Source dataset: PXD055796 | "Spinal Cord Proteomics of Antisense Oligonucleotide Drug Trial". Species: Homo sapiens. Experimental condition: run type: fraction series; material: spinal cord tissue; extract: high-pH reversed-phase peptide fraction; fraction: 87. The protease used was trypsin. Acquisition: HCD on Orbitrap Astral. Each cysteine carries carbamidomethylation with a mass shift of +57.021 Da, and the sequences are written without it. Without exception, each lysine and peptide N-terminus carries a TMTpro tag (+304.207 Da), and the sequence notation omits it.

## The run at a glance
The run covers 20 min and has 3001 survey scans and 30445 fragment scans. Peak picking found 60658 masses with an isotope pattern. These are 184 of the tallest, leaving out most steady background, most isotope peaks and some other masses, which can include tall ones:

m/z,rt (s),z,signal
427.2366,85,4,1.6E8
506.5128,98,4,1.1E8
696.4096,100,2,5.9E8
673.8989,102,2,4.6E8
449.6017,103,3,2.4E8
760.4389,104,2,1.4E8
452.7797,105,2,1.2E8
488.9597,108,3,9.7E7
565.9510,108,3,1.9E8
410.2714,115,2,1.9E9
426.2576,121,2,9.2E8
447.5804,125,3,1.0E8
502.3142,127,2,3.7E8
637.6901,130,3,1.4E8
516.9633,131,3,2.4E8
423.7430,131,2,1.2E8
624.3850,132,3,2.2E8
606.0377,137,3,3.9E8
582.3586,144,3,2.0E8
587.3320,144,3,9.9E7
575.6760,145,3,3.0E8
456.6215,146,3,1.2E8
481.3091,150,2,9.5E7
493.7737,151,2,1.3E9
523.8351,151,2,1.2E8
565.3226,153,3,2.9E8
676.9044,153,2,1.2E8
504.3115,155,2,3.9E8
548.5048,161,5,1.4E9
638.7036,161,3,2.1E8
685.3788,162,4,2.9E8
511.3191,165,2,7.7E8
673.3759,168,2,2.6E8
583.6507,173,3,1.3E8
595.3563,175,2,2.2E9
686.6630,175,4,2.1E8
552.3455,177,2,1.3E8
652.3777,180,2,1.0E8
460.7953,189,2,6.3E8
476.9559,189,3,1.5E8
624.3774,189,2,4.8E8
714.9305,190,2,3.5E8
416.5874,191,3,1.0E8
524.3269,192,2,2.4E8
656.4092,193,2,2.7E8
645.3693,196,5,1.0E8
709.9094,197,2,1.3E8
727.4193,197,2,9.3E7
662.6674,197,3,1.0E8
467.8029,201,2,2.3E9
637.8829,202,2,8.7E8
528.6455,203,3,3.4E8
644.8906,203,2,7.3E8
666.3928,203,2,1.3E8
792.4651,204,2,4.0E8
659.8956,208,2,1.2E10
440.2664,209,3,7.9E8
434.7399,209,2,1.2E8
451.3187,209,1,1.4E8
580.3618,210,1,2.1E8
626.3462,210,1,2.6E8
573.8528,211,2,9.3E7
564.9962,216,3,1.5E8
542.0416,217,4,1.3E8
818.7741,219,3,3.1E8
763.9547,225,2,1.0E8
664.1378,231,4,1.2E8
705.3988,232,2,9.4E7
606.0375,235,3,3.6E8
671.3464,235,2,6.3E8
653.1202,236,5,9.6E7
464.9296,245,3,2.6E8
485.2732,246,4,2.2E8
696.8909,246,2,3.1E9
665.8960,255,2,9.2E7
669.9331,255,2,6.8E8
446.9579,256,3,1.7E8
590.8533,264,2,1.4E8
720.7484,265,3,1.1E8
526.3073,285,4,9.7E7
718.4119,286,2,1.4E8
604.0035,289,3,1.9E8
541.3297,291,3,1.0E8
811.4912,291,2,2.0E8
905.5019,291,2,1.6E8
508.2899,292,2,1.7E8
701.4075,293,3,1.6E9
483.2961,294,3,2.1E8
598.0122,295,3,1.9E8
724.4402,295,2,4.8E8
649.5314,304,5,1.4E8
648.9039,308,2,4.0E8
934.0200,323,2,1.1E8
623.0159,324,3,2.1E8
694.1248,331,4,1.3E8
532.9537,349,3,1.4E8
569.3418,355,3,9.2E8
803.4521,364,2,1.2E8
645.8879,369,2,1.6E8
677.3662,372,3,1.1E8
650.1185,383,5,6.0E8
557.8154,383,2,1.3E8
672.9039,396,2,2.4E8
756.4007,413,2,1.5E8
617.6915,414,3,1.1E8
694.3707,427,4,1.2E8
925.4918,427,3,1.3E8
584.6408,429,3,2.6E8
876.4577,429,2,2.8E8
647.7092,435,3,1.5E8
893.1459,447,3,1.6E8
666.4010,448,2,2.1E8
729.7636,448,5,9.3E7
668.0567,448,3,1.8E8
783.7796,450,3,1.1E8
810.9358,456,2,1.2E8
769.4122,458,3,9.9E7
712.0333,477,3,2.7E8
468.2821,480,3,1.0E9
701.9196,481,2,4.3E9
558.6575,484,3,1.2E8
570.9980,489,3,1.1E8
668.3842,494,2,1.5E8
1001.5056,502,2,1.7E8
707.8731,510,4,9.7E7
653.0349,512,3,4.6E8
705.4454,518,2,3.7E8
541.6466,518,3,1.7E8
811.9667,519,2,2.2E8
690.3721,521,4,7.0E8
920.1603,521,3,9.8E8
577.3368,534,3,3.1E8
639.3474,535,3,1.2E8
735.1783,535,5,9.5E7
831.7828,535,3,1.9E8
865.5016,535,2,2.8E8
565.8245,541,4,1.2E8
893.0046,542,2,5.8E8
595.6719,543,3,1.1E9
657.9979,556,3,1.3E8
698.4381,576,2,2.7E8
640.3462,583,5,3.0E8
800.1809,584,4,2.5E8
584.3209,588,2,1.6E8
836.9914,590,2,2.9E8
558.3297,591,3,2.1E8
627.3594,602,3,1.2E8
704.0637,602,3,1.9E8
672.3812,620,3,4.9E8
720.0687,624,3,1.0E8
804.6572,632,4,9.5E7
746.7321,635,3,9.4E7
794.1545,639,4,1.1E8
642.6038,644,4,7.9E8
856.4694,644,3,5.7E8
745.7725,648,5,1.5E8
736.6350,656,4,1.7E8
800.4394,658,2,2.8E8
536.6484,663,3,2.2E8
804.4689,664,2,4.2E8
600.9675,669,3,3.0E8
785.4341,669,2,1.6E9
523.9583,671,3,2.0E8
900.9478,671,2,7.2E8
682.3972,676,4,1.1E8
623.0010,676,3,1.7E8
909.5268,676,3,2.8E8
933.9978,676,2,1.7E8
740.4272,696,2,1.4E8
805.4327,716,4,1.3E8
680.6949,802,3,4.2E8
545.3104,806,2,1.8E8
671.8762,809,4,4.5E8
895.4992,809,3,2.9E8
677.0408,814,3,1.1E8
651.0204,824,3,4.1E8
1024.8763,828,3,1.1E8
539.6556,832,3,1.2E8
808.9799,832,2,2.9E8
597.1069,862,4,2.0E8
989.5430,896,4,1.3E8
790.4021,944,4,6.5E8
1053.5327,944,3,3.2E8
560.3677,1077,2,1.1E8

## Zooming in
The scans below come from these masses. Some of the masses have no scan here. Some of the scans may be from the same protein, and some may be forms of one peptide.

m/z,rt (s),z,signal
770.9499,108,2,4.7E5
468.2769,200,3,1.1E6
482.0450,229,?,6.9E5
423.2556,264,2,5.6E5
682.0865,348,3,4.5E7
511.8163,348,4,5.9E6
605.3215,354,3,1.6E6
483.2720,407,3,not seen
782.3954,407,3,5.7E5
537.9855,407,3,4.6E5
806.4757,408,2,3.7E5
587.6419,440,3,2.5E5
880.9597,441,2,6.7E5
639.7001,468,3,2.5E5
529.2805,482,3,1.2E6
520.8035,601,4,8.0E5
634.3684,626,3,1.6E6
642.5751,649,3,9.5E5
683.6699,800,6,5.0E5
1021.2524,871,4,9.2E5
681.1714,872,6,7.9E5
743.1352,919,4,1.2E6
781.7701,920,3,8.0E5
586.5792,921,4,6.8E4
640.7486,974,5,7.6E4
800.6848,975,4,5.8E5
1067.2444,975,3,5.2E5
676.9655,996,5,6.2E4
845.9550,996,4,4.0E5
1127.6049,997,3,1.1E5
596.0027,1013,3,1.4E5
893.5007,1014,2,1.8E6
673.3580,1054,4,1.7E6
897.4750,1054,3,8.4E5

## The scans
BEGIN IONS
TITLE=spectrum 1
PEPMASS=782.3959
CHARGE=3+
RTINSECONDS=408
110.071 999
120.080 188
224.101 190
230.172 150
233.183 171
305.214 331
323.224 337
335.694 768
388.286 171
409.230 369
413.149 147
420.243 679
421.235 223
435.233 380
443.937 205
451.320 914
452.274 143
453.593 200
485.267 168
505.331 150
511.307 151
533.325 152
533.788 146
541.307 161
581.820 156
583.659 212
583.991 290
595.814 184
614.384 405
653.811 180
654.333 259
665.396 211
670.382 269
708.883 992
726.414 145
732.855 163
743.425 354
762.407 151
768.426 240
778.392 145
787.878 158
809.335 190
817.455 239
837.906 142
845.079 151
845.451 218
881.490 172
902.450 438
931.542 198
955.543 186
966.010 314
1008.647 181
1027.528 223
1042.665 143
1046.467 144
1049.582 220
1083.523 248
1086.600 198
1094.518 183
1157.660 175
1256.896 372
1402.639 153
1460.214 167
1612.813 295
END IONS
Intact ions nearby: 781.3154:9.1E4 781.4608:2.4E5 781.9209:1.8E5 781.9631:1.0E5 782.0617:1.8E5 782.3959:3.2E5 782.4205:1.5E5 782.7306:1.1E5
Labelled peaks:
451.320 → y1
614.384 → y2
743.425 → y3
837.906 → y10++
420.243 → b1
533.325 → b2
670.382 → b3
335.694 → b3++
817.455 → b4
409.230 → b4++
595.814 → b7++
732.855 → b9++
505.331 → a2
511.307 → LHFL internal
110.071 → imm(H)
120.080 → imm(F)
305.214 → intact tag
Best hit: DLHFLMECNHEYK via the M+1 peak, 0.99

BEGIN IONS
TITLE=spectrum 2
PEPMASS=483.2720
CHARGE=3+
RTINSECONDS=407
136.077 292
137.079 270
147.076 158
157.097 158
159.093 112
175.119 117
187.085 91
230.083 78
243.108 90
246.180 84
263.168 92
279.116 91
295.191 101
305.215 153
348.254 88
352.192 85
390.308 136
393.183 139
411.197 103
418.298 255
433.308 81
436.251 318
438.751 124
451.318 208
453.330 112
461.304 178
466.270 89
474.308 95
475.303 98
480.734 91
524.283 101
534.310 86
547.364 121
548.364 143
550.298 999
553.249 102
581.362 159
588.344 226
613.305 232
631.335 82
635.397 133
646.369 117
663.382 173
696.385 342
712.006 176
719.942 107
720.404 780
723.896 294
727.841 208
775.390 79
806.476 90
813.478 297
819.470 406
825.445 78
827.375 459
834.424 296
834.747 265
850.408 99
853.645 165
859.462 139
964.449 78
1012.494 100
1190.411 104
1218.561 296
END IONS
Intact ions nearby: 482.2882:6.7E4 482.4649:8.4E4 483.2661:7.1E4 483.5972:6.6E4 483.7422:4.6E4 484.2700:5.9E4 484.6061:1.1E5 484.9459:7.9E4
Labelled peaks:
175.119 → y1
474.308 → y4
588.344 → y5
418.298 → b1
581.362 → b2
696.385 → b3
859.462 → b4
390.308 → a1
723.896 → p++
136.077 → imm(Y)
305.215 → intact tag
Best hit: IYDYNSVIR via the M+1 peak, 0.55

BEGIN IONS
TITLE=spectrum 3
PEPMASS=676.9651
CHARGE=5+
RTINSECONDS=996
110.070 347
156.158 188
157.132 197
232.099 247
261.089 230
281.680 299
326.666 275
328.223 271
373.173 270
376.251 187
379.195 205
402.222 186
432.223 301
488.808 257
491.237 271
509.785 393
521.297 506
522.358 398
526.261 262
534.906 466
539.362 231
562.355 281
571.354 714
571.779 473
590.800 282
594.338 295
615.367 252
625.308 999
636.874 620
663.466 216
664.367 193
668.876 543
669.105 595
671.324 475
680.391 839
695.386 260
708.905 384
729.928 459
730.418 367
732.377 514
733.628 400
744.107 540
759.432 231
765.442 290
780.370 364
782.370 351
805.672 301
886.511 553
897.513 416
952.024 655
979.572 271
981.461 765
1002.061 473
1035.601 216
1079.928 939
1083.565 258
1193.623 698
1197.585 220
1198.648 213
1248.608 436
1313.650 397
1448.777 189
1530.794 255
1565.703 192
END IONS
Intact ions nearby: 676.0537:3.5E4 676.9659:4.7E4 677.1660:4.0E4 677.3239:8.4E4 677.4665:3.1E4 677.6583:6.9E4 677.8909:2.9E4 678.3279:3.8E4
Labelled peaks:
571.354 → y4++
636.874 → y5++
680.391 → y6++
729.928 → y7++
765.442 → y8++
886.511 → y10++
521.297 → b2
981.461 → b6
562.355 → y2-H2O
281.680 → y2-H2O++
1248.608 → b9-H2O
Best hit: SEMEEALTAITEELAVSMKEEK, 0.90

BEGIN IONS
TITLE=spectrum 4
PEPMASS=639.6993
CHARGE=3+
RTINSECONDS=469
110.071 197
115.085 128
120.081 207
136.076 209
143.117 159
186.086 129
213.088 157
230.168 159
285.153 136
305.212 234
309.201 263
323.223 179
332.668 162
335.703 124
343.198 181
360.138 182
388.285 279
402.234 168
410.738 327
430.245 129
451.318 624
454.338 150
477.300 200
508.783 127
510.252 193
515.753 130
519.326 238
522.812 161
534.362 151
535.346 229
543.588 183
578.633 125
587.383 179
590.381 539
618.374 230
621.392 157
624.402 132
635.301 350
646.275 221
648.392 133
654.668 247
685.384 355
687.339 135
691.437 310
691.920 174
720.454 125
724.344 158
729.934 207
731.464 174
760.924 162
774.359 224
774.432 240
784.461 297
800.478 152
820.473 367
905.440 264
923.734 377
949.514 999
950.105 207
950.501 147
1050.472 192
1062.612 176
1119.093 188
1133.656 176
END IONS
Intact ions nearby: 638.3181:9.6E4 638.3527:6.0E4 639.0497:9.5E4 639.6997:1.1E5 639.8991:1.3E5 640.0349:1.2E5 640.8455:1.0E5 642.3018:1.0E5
Labelled peaks:
451.318 → y1
685.384 → y3
343.198 → y3++
784.461 → y4
477.300 → b2
590.381 → b3
691.437 → b4
820.473 → b5
949.514 → b6
1062.612 → b7
1133.656 → b8
534.362 → y2-CH4SO
621.392 → y3-CH4SO
360.138 → TEE internal
305.212 → intact tag
Best hit: TAITEELAVSM[Oxidation]K, 0.99

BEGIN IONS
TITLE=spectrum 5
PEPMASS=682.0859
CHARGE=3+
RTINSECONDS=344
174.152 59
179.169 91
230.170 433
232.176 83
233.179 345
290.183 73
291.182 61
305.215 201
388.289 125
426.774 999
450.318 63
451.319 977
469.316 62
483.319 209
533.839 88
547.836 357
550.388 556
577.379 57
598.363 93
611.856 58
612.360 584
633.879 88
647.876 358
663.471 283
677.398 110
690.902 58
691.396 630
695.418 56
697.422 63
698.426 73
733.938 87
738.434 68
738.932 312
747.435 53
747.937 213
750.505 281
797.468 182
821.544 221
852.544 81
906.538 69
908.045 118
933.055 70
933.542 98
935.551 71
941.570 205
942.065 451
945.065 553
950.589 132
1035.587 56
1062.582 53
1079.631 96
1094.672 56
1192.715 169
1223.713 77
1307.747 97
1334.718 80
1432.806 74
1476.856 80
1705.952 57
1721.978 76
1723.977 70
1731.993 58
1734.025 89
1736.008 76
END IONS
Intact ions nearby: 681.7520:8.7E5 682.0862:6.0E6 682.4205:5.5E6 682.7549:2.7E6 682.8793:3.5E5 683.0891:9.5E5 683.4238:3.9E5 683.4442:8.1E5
Labelled peaks:
451.319 → y1
550.388 → y2
663.471 → y3
750.505 → y4
821.544 → y5
950.589 → y6
1079.631 → y7
1192.715 → y8
1307.747 → y9
852.544 → b2
426.774 → b2++
483.319 → b3++
1094.672 → b4
547.836 → b4++
1223.713 → b5
612.360 → b5++
647.876 → b6++
691.396 → b7++
747.937 → b8++
797.468 → b9++
1476.856 → b8-H2O
738.932 → b8-H2O++
305.215 → intact tag
Best hit: KDIEEASLVK, 0.99

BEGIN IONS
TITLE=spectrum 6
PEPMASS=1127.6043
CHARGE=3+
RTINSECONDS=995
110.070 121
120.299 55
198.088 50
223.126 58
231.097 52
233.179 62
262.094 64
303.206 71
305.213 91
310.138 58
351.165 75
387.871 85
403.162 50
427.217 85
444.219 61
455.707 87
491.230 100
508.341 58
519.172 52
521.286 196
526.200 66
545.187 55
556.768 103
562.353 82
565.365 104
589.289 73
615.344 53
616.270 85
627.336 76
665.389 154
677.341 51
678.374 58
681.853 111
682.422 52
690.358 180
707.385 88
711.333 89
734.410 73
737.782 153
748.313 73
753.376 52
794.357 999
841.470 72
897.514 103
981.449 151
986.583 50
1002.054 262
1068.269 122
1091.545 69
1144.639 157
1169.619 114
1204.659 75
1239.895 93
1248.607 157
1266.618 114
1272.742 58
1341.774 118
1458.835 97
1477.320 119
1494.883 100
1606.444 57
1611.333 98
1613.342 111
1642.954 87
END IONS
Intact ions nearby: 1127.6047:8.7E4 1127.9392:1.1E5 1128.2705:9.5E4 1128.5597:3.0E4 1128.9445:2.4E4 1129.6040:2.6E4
Labelled peaks:
1272.742 → y5
1458.835 → y7
1642.954 → y9
521.286 → b2
981.449 → b6
1266.618 → b9
562.353 → y2-H2O
1341.774 → y6-H2O
1248.607 → b9-H2O
305.213 → intact tag
Best hit: SEMEEALTAITEELAVSMKEEK, 0.90

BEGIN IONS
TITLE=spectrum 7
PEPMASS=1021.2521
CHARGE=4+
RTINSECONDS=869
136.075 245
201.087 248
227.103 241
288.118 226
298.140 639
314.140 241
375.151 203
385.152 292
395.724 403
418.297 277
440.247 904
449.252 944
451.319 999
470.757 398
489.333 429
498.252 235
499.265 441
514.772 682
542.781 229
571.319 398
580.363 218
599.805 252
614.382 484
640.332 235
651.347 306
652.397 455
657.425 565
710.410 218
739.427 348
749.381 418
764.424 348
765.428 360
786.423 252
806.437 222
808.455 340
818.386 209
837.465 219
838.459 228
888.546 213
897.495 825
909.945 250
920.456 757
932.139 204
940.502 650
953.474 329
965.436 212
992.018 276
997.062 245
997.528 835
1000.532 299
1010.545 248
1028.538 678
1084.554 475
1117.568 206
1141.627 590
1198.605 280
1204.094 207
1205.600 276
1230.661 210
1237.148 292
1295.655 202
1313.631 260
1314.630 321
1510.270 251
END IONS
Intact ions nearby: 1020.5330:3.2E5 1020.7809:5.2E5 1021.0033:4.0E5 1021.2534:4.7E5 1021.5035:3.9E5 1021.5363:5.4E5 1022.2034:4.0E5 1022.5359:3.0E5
Labelled peaks:
451.319 → y1
614.382 → y2
786.423 → y4
940.502 → y6
470.757 → y6++
997.528 → y7
499.265 → y7++
1084.554 → y8
542.781 → y8++
1198.605 → y10
599.805 → y10++
1313.631 → y11
418.297 → b1
489.333 → b2
652.397 → b3
739.427 → b4
897.495 → b6
1028.538 → b7
1141.627 → b8
808.455 → b5-H2O
201.087 → AE internal
288.118 → SAE internal
375.151 → SSAE internal
136.075 → imm(Y)
1314.630 → y11 13C
Best hit: LAYSSAMLSSAESSLDFSQSSSLLN[Deamidated]GGSGPGGDYK via the M+2 peak, 0.90

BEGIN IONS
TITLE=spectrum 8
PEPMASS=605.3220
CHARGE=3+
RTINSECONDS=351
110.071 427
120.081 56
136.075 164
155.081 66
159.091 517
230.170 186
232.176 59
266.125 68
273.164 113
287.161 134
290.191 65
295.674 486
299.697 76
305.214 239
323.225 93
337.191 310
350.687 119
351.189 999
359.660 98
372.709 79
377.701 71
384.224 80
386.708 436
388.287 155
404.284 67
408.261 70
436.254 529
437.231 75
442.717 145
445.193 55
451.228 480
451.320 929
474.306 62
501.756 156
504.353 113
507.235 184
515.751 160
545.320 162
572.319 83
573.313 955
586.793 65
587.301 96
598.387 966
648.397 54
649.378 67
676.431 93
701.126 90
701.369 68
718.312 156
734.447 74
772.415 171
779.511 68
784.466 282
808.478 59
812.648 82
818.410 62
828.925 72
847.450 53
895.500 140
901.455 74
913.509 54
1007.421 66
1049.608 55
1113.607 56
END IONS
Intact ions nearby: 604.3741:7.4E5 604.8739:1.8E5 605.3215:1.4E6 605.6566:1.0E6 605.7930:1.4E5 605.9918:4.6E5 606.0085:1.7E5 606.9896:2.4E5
Labelled peaks:
451.320 → y1
598.387 → y2
299.697 → y2++
784.466 → y3
913.509 → y4
436.254 → b1
573.313 → b2
287.161 → b2++
701.369 → b3
351.189 → b3++
772.415 → b4
386.708 → b4++
901.455 → b5
451.228 → b5++
515.751 → b6++
384.224 → y3-NH3++
895.500 → y4-H2O
377.701 → b4-H2O++
442.717 → b5-NH3++
507.235 → b6-NH3++
408.261 → a1
545.320 → a2
266.125 → HQ internal
110.071 → imm(H)
120.081 → imm(F)
159.091 → imm(W)
305.214 → intact tag
Best hit: MHQAEEWFK, 0.99

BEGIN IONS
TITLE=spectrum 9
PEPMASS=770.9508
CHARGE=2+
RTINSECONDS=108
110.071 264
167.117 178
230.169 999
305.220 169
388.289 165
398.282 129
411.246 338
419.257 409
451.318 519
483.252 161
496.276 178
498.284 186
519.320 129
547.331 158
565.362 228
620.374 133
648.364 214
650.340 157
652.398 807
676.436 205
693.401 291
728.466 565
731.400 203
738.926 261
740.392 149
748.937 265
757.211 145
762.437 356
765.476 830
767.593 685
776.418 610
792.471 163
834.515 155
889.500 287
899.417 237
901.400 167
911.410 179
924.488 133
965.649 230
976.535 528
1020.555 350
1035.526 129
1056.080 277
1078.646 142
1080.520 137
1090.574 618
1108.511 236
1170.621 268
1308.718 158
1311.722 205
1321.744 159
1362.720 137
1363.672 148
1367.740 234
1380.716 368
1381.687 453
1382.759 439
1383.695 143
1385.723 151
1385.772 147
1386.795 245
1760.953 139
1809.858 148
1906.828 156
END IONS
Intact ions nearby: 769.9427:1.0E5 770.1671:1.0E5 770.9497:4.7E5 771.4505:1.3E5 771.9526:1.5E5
Labelled peaks:
451.318 → y1
565.362 → y2
652.398 → y3
765.476 → y4
419.257 → b1
648.364 → b3
776.418 → b4
889.500 → b5
976.535 → b6
1090.574 → b7
519.320 → a2
620.374 → a3
762.437 → p-NH3++
Best hit: NQTQLSNK, 0.99

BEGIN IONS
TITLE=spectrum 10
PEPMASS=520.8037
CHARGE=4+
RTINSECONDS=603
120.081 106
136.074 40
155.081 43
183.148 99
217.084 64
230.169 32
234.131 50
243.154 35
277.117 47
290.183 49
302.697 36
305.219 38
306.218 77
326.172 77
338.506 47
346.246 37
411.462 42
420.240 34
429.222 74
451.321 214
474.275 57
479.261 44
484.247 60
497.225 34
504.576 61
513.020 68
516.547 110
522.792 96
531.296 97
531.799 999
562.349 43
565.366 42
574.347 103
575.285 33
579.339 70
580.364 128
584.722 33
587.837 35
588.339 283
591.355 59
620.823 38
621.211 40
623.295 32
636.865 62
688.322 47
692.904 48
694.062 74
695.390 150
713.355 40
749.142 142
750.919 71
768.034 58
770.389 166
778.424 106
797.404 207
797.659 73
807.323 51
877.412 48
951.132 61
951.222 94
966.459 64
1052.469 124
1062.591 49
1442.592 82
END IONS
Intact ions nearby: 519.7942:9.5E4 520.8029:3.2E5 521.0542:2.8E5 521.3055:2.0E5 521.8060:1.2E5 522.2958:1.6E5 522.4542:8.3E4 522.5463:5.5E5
Labelled peaks:
451.321 → y1
580.364 → y2
695.390 → y3
1062.591 → b6
531.799 → b6++
588.339 → b7++
636.865 → b8++
750.919 → b10++
562.349 → y2-H2O
591.355 → b2-NH3
522.792 → b6-H2O++
579.339 → b7-H2O++
516.547 → p-NH3++++
326.172 → DIP internal
120.081 → imm(F)
Best hit: RFPLEDIPLDEK, 0.99

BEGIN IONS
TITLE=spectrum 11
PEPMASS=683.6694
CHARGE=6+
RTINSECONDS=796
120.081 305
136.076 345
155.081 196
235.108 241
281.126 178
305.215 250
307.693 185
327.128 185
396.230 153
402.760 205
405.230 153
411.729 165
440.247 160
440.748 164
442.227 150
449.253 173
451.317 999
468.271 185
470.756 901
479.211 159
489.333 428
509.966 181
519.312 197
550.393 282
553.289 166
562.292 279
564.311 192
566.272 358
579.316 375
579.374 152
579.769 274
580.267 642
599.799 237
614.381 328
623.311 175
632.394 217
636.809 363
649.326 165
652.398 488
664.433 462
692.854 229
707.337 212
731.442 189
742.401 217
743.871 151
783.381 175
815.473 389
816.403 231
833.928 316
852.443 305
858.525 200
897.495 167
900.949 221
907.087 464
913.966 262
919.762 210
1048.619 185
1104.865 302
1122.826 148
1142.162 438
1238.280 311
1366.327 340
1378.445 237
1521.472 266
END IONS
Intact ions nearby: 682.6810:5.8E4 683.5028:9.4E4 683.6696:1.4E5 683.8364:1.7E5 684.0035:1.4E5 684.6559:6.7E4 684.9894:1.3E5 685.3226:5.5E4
Labelled peaks:
451.317 → y1
614.381 → y2
307.693 → y2++
470.756 → y6++
599.799 → y10++
900.949 → y16++
489.333 → b2
652.398 → b3
897.495 → b6
562.292 → y9-H2O++
327.128 → PGGD internal
120.081 → imm(F)
136.076 → imm(Y)
305.215 → intact tag
Best hit: LAYSSAM[Oxidation]LSSAESSLDFSQSSSLLN[Deamidated]GGSGPGGDYK via the M+1 peak, 0.55

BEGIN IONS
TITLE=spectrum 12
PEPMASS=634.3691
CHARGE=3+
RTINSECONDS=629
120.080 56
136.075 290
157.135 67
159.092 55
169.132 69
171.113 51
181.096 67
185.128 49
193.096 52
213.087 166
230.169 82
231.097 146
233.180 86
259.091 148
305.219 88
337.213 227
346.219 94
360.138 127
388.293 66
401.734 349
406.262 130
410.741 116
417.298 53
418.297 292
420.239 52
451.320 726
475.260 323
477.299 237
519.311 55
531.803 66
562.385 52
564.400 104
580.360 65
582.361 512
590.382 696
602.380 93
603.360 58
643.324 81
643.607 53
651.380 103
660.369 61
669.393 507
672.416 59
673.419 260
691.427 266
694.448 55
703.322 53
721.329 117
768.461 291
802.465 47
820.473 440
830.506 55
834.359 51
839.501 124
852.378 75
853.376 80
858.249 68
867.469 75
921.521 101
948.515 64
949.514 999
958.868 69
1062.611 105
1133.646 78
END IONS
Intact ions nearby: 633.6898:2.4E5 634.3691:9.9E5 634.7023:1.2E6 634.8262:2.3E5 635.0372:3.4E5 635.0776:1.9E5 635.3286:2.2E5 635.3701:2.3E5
Against scan 4, this peptide measures about 15.99 Da lighter. The peaks in common include that scan's b2, b3, b4, b5, b6, b7, b8 and y1. Moved by the same mass: that scan's y3 to 669.393, y4 to 768.461.
Labelled peaks:
451.320 → y1
582.361 → y2
669.393 → y3
768.461 → y4
839.501 → y5
406.262 → b1
477.299 → b2
590.382 → b3
691.427 → b4
820.473 → b5
949.514 → b6
1062.611 → b7
1133.646 → b8
651.380 → y3-H2O
673.419 → b4-H2O
802.465 → b5-H2O
562.385 → a3
921.521 → a6
157.135 → AI-CO internal
171.113 → AV internal
185.128 → AI internal
213.087 → TE-H2O internal
231.097 → TE internal
259.091 → EE internal
360.138 → TEE internal
Best hit: TAITEELAVSMK, 0.99

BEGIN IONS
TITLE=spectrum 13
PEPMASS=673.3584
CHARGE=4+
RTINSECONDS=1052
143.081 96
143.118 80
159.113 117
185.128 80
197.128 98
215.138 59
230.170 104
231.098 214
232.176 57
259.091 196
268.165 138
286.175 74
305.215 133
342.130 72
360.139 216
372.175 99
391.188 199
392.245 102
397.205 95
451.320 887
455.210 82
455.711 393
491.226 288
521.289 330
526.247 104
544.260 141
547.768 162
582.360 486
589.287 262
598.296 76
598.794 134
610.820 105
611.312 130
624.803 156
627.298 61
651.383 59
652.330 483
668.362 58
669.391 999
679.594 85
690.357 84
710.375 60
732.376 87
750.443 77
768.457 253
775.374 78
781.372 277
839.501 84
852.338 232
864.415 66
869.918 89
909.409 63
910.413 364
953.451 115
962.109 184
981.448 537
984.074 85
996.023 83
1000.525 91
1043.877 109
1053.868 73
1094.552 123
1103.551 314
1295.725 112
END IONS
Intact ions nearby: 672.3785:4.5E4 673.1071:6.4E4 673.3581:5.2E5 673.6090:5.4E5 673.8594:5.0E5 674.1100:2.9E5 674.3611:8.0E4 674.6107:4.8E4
Relative to scan 6, the neutral mass is about 690.39 Da lighter. Shared peaks include that scan's b2 and b6. Shifted by that mass: that scan's y5 to 582.360 (y2 here), y7 to 768.457 (y4 here).
Labelled peaks:
451.320 → y1
582.360 → y2
669.391 → y3
768.457 → y4
839.501 → y5
392.245 → b1
521.289 → b2
652.330 → b3
781.372 → b4
910.413 → b5
981.448 → b6
651.383 → y3-H2O
750.443 → y4-H2O
953.451 → a6
185.128 → AL internal
197.128 → LT-H2O internal
215.138 → LT internal
231.098 → TE internal
259.091 → EE internal
268.165 → ALT-H2O internal
286.175 → ALT internal
342.130 → TEE-H2O internal
360.139 → TEE internal
372.175 → EEL internal
305.215 → intact tag
Best hit: SEMEEALTAITEELAVSMK, 0.99

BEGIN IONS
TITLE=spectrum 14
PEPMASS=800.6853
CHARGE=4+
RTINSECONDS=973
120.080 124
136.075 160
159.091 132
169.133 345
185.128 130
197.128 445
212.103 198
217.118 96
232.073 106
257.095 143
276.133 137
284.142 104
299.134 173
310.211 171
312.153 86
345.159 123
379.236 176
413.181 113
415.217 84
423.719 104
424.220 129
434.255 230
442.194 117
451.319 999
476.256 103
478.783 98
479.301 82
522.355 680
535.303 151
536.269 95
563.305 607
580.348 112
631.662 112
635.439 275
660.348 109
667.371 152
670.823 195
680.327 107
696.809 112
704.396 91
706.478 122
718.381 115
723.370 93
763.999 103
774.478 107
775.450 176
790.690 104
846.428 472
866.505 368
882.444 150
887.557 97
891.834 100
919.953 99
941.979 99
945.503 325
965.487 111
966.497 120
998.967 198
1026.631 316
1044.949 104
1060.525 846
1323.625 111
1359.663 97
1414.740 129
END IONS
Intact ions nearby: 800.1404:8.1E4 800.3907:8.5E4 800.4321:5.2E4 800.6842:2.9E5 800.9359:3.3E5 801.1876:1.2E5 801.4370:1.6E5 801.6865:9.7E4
Labelled peaks:
451.319 → y1
522.355 → y2
635.439 → y3
706.478 → y4
866.505 → y5
434.255 → b1
563.305 → b2
660.348 → b3
846.428 → b4
945.503 → b5
1060.525 → b6
535.303 → a2
169.133 → PV-CO internal
185.128 → AL internal
197.128 → PV internal
212.103 → PN internal
232.073 → CA internal
299.134 → PNS internal
310.211 → PVL internal
312.153 → VDP internal
345.159 → LCA internal
413.181 → EPW internal
159.091 → imm(W)
Best hit: EEPWVDPNSPVLLEDPVLCALAK, 0.99

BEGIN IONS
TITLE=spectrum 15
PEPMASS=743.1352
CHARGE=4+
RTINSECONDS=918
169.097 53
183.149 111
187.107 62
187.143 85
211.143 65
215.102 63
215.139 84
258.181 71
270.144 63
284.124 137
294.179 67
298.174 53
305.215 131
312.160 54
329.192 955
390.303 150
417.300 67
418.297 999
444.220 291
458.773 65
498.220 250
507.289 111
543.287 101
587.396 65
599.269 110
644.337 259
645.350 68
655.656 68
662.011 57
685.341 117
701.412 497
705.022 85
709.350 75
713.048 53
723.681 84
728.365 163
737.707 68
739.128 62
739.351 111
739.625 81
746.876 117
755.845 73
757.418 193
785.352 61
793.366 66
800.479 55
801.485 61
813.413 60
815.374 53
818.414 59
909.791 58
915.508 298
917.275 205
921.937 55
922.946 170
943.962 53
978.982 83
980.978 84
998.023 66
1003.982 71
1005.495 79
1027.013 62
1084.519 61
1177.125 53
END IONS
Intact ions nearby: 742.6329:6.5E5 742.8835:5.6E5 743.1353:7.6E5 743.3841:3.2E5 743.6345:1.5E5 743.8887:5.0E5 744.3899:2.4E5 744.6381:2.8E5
Labelled peaks: none made
Best hit: no confident match

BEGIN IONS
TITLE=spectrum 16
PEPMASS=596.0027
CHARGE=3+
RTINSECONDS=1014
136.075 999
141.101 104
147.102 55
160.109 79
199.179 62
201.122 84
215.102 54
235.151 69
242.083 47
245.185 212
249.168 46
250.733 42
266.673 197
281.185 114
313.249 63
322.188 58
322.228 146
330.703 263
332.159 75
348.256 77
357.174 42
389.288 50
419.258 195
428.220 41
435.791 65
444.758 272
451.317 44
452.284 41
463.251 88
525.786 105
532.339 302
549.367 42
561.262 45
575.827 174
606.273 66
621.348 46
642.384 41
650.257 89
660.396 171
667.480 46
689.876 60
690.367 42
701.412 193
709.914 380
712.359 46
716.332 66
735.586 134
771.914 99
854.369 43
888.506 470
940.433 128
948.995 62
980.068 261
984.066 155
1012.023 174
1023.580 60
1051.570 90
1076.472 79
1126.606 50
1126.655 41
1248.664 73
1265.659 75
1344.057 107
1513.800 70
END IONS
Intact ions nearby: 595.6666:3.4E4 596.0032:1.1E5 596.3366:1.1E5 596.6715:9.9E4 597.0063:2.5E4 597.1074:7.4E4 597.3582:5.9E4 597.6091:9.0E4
Labelled peaks:
245.185 → y2
1126.606 → y9
419.258 → b1
532.339 → b2
660.396 → b3
888.506 → b5
1051.570 → b6
1265.659 → b8
642.384 → b3-H2O
1023.580 → a6
357.174 → QLD internal
136.075 → imm(Y)
Best hit: NLQLDYVDLYLI, 0.99

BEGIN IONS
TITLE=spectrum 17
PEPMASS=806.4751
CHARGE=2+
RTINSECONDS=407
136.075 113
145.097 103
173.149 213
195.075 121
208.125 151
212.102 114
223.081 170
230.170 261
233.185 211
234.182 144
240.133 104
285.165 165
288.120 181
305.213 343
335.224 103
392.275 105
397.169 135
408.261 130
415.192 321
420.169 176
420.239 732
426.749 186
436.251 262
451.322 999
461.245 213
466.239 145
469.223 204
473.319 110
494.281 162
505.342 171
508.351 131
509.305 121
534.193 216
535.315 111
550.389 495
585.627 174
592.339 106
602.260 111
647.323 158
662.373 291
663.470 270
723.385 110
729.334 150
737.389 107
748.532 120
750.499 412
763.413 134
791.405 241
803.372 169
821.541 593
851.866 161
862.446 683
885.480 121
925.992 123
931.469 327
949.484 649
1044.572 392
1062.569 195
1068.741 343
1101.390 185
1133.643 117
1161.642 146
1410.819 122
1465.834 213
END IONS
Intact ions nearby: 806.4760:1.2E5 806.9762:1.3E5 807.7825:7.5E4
Relative to scan 5, this peptide measures about 432.30 Da lighter. The peaks in common include scan 5's y1, y2, y3, y4 and y5. Shifted by that mass: that scan's b2 to 420.239 (b1 here), b4 to 662.373 (b3 here), b5 to 791.405 (b4 here).
Labelled peaks:
451.322 → y1
550.389 → y2
663.470 → y3
750.499 → y4
821.541 → y5
420.239 → b1
662.373 → b3
791.405 → b4
862.446 → b5
949.484 → b6
1062.569 → b7
1161.642 → b8
931.469 → b6-H2O
1044.572 → b7-H2O
763.413 → a4
1133.643 → a8
288.120 → EAS internal
305.213 → intact tag
Best hit: DIEEASLVK, 0.99

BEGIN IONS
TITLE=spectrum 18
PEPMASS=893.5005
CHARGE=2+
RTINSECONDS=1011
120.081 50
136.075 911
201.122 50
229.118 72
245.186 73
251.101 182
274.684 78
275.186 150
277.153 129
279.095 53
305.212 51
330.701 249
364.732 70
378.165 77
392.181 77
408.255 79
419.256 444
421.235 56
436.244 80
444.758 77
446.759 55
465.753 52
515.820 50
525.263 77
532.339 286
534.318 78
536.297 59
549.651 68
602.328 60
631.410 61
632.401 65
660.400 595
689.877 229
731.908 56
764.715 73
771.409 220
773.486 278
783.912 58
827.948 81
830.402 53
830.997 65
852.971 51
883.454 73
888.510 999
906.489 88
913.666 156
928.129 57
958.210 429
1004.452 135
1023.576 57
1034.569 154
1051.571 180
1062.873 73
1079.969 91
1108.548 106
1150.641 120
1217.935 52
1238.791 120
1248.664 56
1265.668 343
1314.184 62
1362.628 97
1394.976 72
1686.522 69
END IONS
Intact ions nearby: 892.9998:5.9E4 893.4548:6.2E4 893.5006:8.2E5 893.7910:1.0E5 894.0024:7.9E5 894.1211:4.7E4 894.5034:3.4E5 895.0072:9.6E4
Same neutral mass as scan 16, at another charge and at about the same time. Shared peaks include that scan's b1, b2, b3, b5, b6, b8 and y2.
Labelled peaks:
245.186 → y2
419.256 → b1
532.339 → b2
660.400 → b3
773.486 → b4
888.510 → b5
1051.571 → b6
1150.641 → b7
1265.668 → b8
632.401 → a3
1023.576 → a6
201.122 → LD-CO internal
229.118 → LD internal
251.101 → DY-CO internal
277.153 → LY internal
279.095 → DY internal
378.165 → DYV internal
392.181 → LDY internal
136.075 → imm(Y)
305.212 → intact tag
Best hit: NLQLDYVDLYLI, 0.99

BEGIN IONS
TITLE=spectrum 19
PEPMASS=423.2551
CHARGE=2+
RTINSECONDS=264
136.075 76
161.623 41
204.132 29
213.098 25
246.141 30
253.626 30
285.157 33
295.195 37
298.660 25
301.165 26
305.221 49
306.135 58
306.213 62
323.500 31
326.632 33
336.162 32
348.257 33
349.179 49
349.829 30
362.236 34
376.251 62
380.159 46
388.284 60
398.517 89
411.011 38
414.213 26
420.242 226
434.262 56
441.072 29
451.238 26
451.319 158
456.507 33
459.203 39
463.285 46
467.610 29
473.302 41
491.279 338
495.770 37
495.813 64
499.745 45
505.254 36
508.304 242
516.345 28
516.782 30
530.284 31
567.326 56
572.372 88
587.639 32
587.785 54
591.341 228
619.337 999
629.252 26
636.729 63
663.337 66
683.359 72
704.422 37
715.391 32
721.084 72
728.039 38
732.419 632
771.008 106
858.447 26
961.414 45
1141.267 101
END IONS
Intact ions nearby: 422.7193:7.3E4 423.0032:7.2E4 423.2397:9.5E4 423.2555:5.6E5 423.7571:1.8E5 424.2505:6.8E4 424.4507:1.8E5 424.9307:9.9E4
Labelled peaks: none made
Best hit: unidentified

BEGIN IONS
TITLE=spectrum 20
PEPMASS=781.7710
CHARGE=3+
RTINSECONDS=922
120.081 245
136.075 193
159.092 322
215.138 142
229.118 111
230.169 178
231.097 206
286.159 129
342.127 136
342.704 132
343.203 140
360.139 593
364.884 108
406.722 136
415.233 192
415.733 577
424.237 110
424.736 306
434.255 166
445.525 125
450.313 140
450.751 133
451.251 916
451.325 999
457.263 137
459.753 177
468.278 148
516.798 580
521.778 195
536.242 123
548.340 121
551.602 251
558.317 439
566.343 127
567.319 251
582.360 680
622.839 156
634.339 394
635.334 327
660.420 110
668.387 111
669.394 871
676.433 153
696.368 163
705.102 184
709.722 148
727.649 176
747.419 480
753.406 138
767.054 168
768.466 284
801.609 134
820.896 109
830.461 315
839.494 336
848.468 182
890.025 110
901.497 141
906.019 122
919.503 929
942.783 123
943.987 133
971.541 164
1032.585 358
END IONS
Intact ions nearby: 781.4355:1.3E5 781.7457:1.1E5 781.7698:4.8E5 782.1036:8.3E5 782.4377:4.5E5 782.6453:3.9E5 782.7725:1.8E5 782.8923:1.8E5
Compared with scan 13, this peptide measures about 347.11 Da lighter. The peaks in common include that scan's y1, y2, y3, y4 and y5. Shifted by that mass: that scan's b4 to 434.255 (b1 here), b6 to 634.339 (b3 here).
Labelled peaks:
451.325 → y1
582.360 → y2
669.394 → y3
768.466 → y4
839.494 → y5
434.255 → b1
634.339 → b3
747.419 → b4
848.468 → b5
919.503 → b6
1032.585 → b7
468.278 → y6-NH3++
830.461 → b5-H2O
901.497 → b6-H2O
342.127 → TEE-H2O internal
360.139 → TEE internal
Best hit: EEALTAITEELAVSMK, 0.99

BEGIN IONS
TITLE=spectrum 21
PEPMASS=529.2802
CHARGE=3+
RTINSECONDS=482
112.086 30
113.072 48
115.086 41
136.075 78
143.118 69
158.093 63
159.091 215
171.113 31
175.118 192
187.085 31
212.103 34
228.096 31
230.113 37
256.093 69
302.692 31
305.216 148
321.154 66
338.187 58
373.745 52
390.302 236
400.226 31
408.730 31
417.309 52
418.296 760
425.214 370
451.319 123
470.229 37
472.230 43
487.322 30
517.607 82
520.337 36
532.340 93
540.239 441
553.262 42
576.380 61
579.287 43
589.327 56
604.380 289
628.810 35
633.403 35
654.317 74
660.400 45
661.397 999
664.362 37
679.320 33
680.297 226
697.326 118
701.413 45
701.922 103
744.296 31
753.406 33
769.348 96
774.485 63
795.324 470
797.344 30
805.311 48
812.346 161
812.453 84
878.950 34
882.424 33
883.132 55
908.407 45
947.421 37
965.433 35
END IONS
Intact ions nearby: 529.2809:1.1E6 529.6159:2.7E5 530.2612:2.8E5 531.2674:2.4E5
Labelled peaks:
175.118 → y1
338.187 → y2
425.214 → y3
540.239 → y4
697.326 → y5
812.346 → y6
418.296 → b1
604.380 → b2
661.397 → b3
774.485 → b4
158.093 → y1-NH3
321.154 → y2-NH3
679.320 → y5-H2O
680.297 → y5-NH3
795.324 → y6-NH3
908.407 → y7-NH3
965.433 → y8-NH3
390.302 → a1
576.380 → a2
633.403 → a3
143.118 → GI-CO internal
171.113 → GI internal
112.086 → imm(R-NH3)
136.075 → imm(Y)
159.091 → imm(W)
305.216 → intact tag
Best hit: LWGIDR[Deamidated]DSYR, 0.90

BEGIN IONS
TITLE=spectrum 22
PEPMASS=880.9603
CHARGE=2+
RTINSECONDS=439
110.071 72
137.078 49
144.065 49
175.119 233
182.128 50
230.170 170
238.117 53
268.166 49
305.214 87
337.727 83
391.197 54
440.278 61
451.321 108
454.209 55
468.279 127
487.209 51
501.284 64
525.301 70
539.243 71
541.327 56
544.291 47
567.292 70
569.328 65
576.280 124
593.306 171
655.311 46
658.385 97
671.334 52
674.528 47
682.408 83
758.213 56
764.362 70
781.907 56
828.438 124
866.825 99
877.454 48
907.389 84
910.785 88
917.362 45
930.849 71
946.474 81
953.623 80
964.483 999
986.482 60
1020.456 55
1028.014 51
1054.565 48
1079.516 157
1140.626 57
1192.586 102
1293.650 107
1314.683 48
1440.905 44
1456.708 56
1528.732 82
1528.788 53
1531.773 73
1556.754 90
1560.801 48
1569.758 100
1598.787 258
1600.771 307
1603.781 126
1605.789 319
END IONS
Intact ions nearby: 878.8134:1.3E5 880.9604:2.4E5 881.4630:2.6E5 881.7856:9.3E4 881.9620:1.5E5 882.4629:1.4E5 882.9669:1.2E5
Labelled peaks:
175.119 → y1
593.306 → y5
764.362 → y7
877.454 → y8
964.483 → y9
1079.516 → y10
1192.586 → y11
1293.650 → y12
468.279 → b1
569.328 → b2
682.408 → b3
1054.565 → b7
576.280 → y5-NH3
946.474 → y9-H2O
1569.758 → b12-NH3
440.278 → a1
541.327 → a2
305.214 → intact tag
Best hit: YTLDSLGNPSAYR, 0.99

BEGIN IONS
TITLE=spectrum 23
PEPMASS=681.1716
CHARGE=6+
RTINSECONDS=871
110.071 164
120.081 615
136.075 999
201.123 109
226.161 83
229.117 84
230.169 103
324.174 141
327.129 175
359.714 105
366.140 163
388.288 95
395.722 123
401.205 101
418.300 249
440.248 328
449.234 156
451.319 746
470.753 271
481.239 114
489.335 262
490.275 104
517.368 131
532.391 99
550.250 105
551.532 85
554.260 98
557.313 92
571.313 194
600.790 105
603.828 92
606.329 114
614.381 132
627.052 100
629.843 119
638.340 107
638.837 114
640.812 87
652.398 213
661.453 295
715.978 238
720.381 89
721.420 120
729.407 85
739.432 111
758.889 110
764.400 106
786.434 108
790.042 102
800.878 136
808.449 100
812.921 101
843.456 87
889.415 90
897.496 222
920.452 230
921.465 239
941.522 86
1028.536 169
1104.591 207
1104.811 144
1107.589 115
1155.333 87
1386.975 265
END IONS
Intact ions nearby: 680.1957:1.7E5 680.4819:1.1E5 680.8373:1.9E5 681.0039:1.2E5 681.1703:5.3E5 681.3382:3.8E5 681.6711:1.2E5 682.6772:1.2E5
Labelled peaks:
451.319 → y1
226.161 → y1++
614.381 → y2
729.407 → y3
786.434 → y4
843.456 → y5
470.753 → y6++
418.300 → b1
489.335 → b2
652.398 → b3
739.432 → b4
897.496 → b6
1028.536 → b7
721.420 → b4-H2O
808.449 → b5-H2O
201.123 → LS internal
229.117 → LD internal
327.129 → PGGD internal
120.081 → imm(F)
136.075 → imm(Y)
Best hit: LAYSSAMLSSAESSLDFSQSSSLLN[Deamidated]GGSGPGGDYK via the M+2 peak, 0.85

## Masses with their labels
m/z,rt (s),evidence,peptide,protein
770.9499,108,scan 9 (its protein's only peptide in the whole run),NQTQLSNK,STK10 (rests on one peptide)
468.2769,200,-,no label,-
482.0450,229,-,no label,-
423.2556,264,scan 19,no label,-
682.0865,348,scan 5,KDIEEASLVK,NEFM
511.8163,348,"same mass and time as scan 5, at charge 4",KDIEEASLVK,NEFM
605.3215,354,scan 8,MHQAEEWFK,NEFM
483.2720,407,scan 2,IYDYNSVIR via the M+1 peak (uncertain),"SNX9, if the peptide is right"
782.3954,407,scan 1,DLHFLMECNHEYK via the M+1 peak,SNX9
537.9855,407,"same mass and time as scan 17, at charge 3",DIEEASLVK,NEFM
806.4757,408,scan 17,DIEEASLVK,NEFM
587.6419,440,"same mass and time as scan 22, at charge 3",YTLDSLGNPSAYR,NEFM
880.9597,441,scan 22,YTLDSLGNPSAYR,NEFM
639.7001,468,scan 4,TAITEELAVSM[Oxidation]K,NEFM
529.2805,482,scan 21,LWGIDR[Deamidated]DSYR,PRKAR1A (or a close relative)
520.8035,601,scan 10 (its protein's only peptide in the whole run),RFPLEDIPLDEK,AGPAT3 (rests on one peptide)
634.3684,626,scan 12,TAITEELAVSMK,NEFM
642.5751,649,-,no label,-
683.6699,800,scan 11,LAYSSAM[Oxidation]LSSAESSLDFSQSSSLLN[Deamidated]GGSGPGGDYK via the M+1 peak (uncertain),"NEFM, if the peptide is right"
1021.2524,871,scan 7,LAYSSAMLSSAESSLDFSQSSSLLN[Deamidated]GGSGPGGDYK via the M+2 peak,NEFM
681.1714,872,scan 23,LAYSSAMLSSAESSLDFSQSSSLLN[Deamidated]GGSGPGGDYK via the M+2 peak,NEFM
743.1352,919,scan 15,no label,-
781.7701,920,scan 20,EEALTAITEELAVSMK,NEFM
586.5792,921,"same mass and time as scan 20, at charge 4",EEALTAITEELAVSMK,NEFM
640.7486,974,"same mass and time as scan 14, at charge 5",EEPWVDPNSPVLLEDPVLCALAK,AKR1C1 (or a close relative)
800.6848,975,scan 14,EEPWVDPNSPVLLEDPVLCALAK,AKR1C1 (or a close relative)
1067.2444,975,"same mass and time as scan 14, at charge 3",EEPWVDPNSPVLLEDPVLCALAK,AKR1C1 (or a close relative)
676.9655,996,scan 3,SEMEEALTAITEELAVSMKEEK,NEFM
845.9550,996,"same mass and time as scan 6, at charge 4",SEMEEALTAITEELAVSMKEEK,NEFM
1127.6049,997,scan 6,SEMEEALTAITEELAVSMKEEK,NEFM
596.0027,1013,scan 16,NLQLDYVDLYLI,AKR1C1 (or a close relative)
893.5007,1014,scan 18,NLQLDYVDLYLI,AKR1C1 (or a close relative)
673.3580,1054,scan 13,SEMEEALTAITEELAVSMK,NEFM
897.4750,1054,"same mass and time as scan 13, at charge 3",SEMEEALTAITEELAVSMK,NEFM

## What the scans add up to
- Scans 3, 4, 5, 6, 7, 8, 12, 13, 17, 20, 22 and 23: 9 peptides of Neurofilament medium polypeptide (NEFM, P07197). These scans cover residues 3-15, 61-95, 208-217, 285-293 and 467-488 of its 916 residues. Scan 11 may belong here too.
- Scans 14, 16 and 18: 2 peptides of Aldo-keto reductase family 1 member C1 (AKR1C1, Q04828). These scans cover residues 105-116 and 224-246 of its 323 residues. Each could also come from a close relative.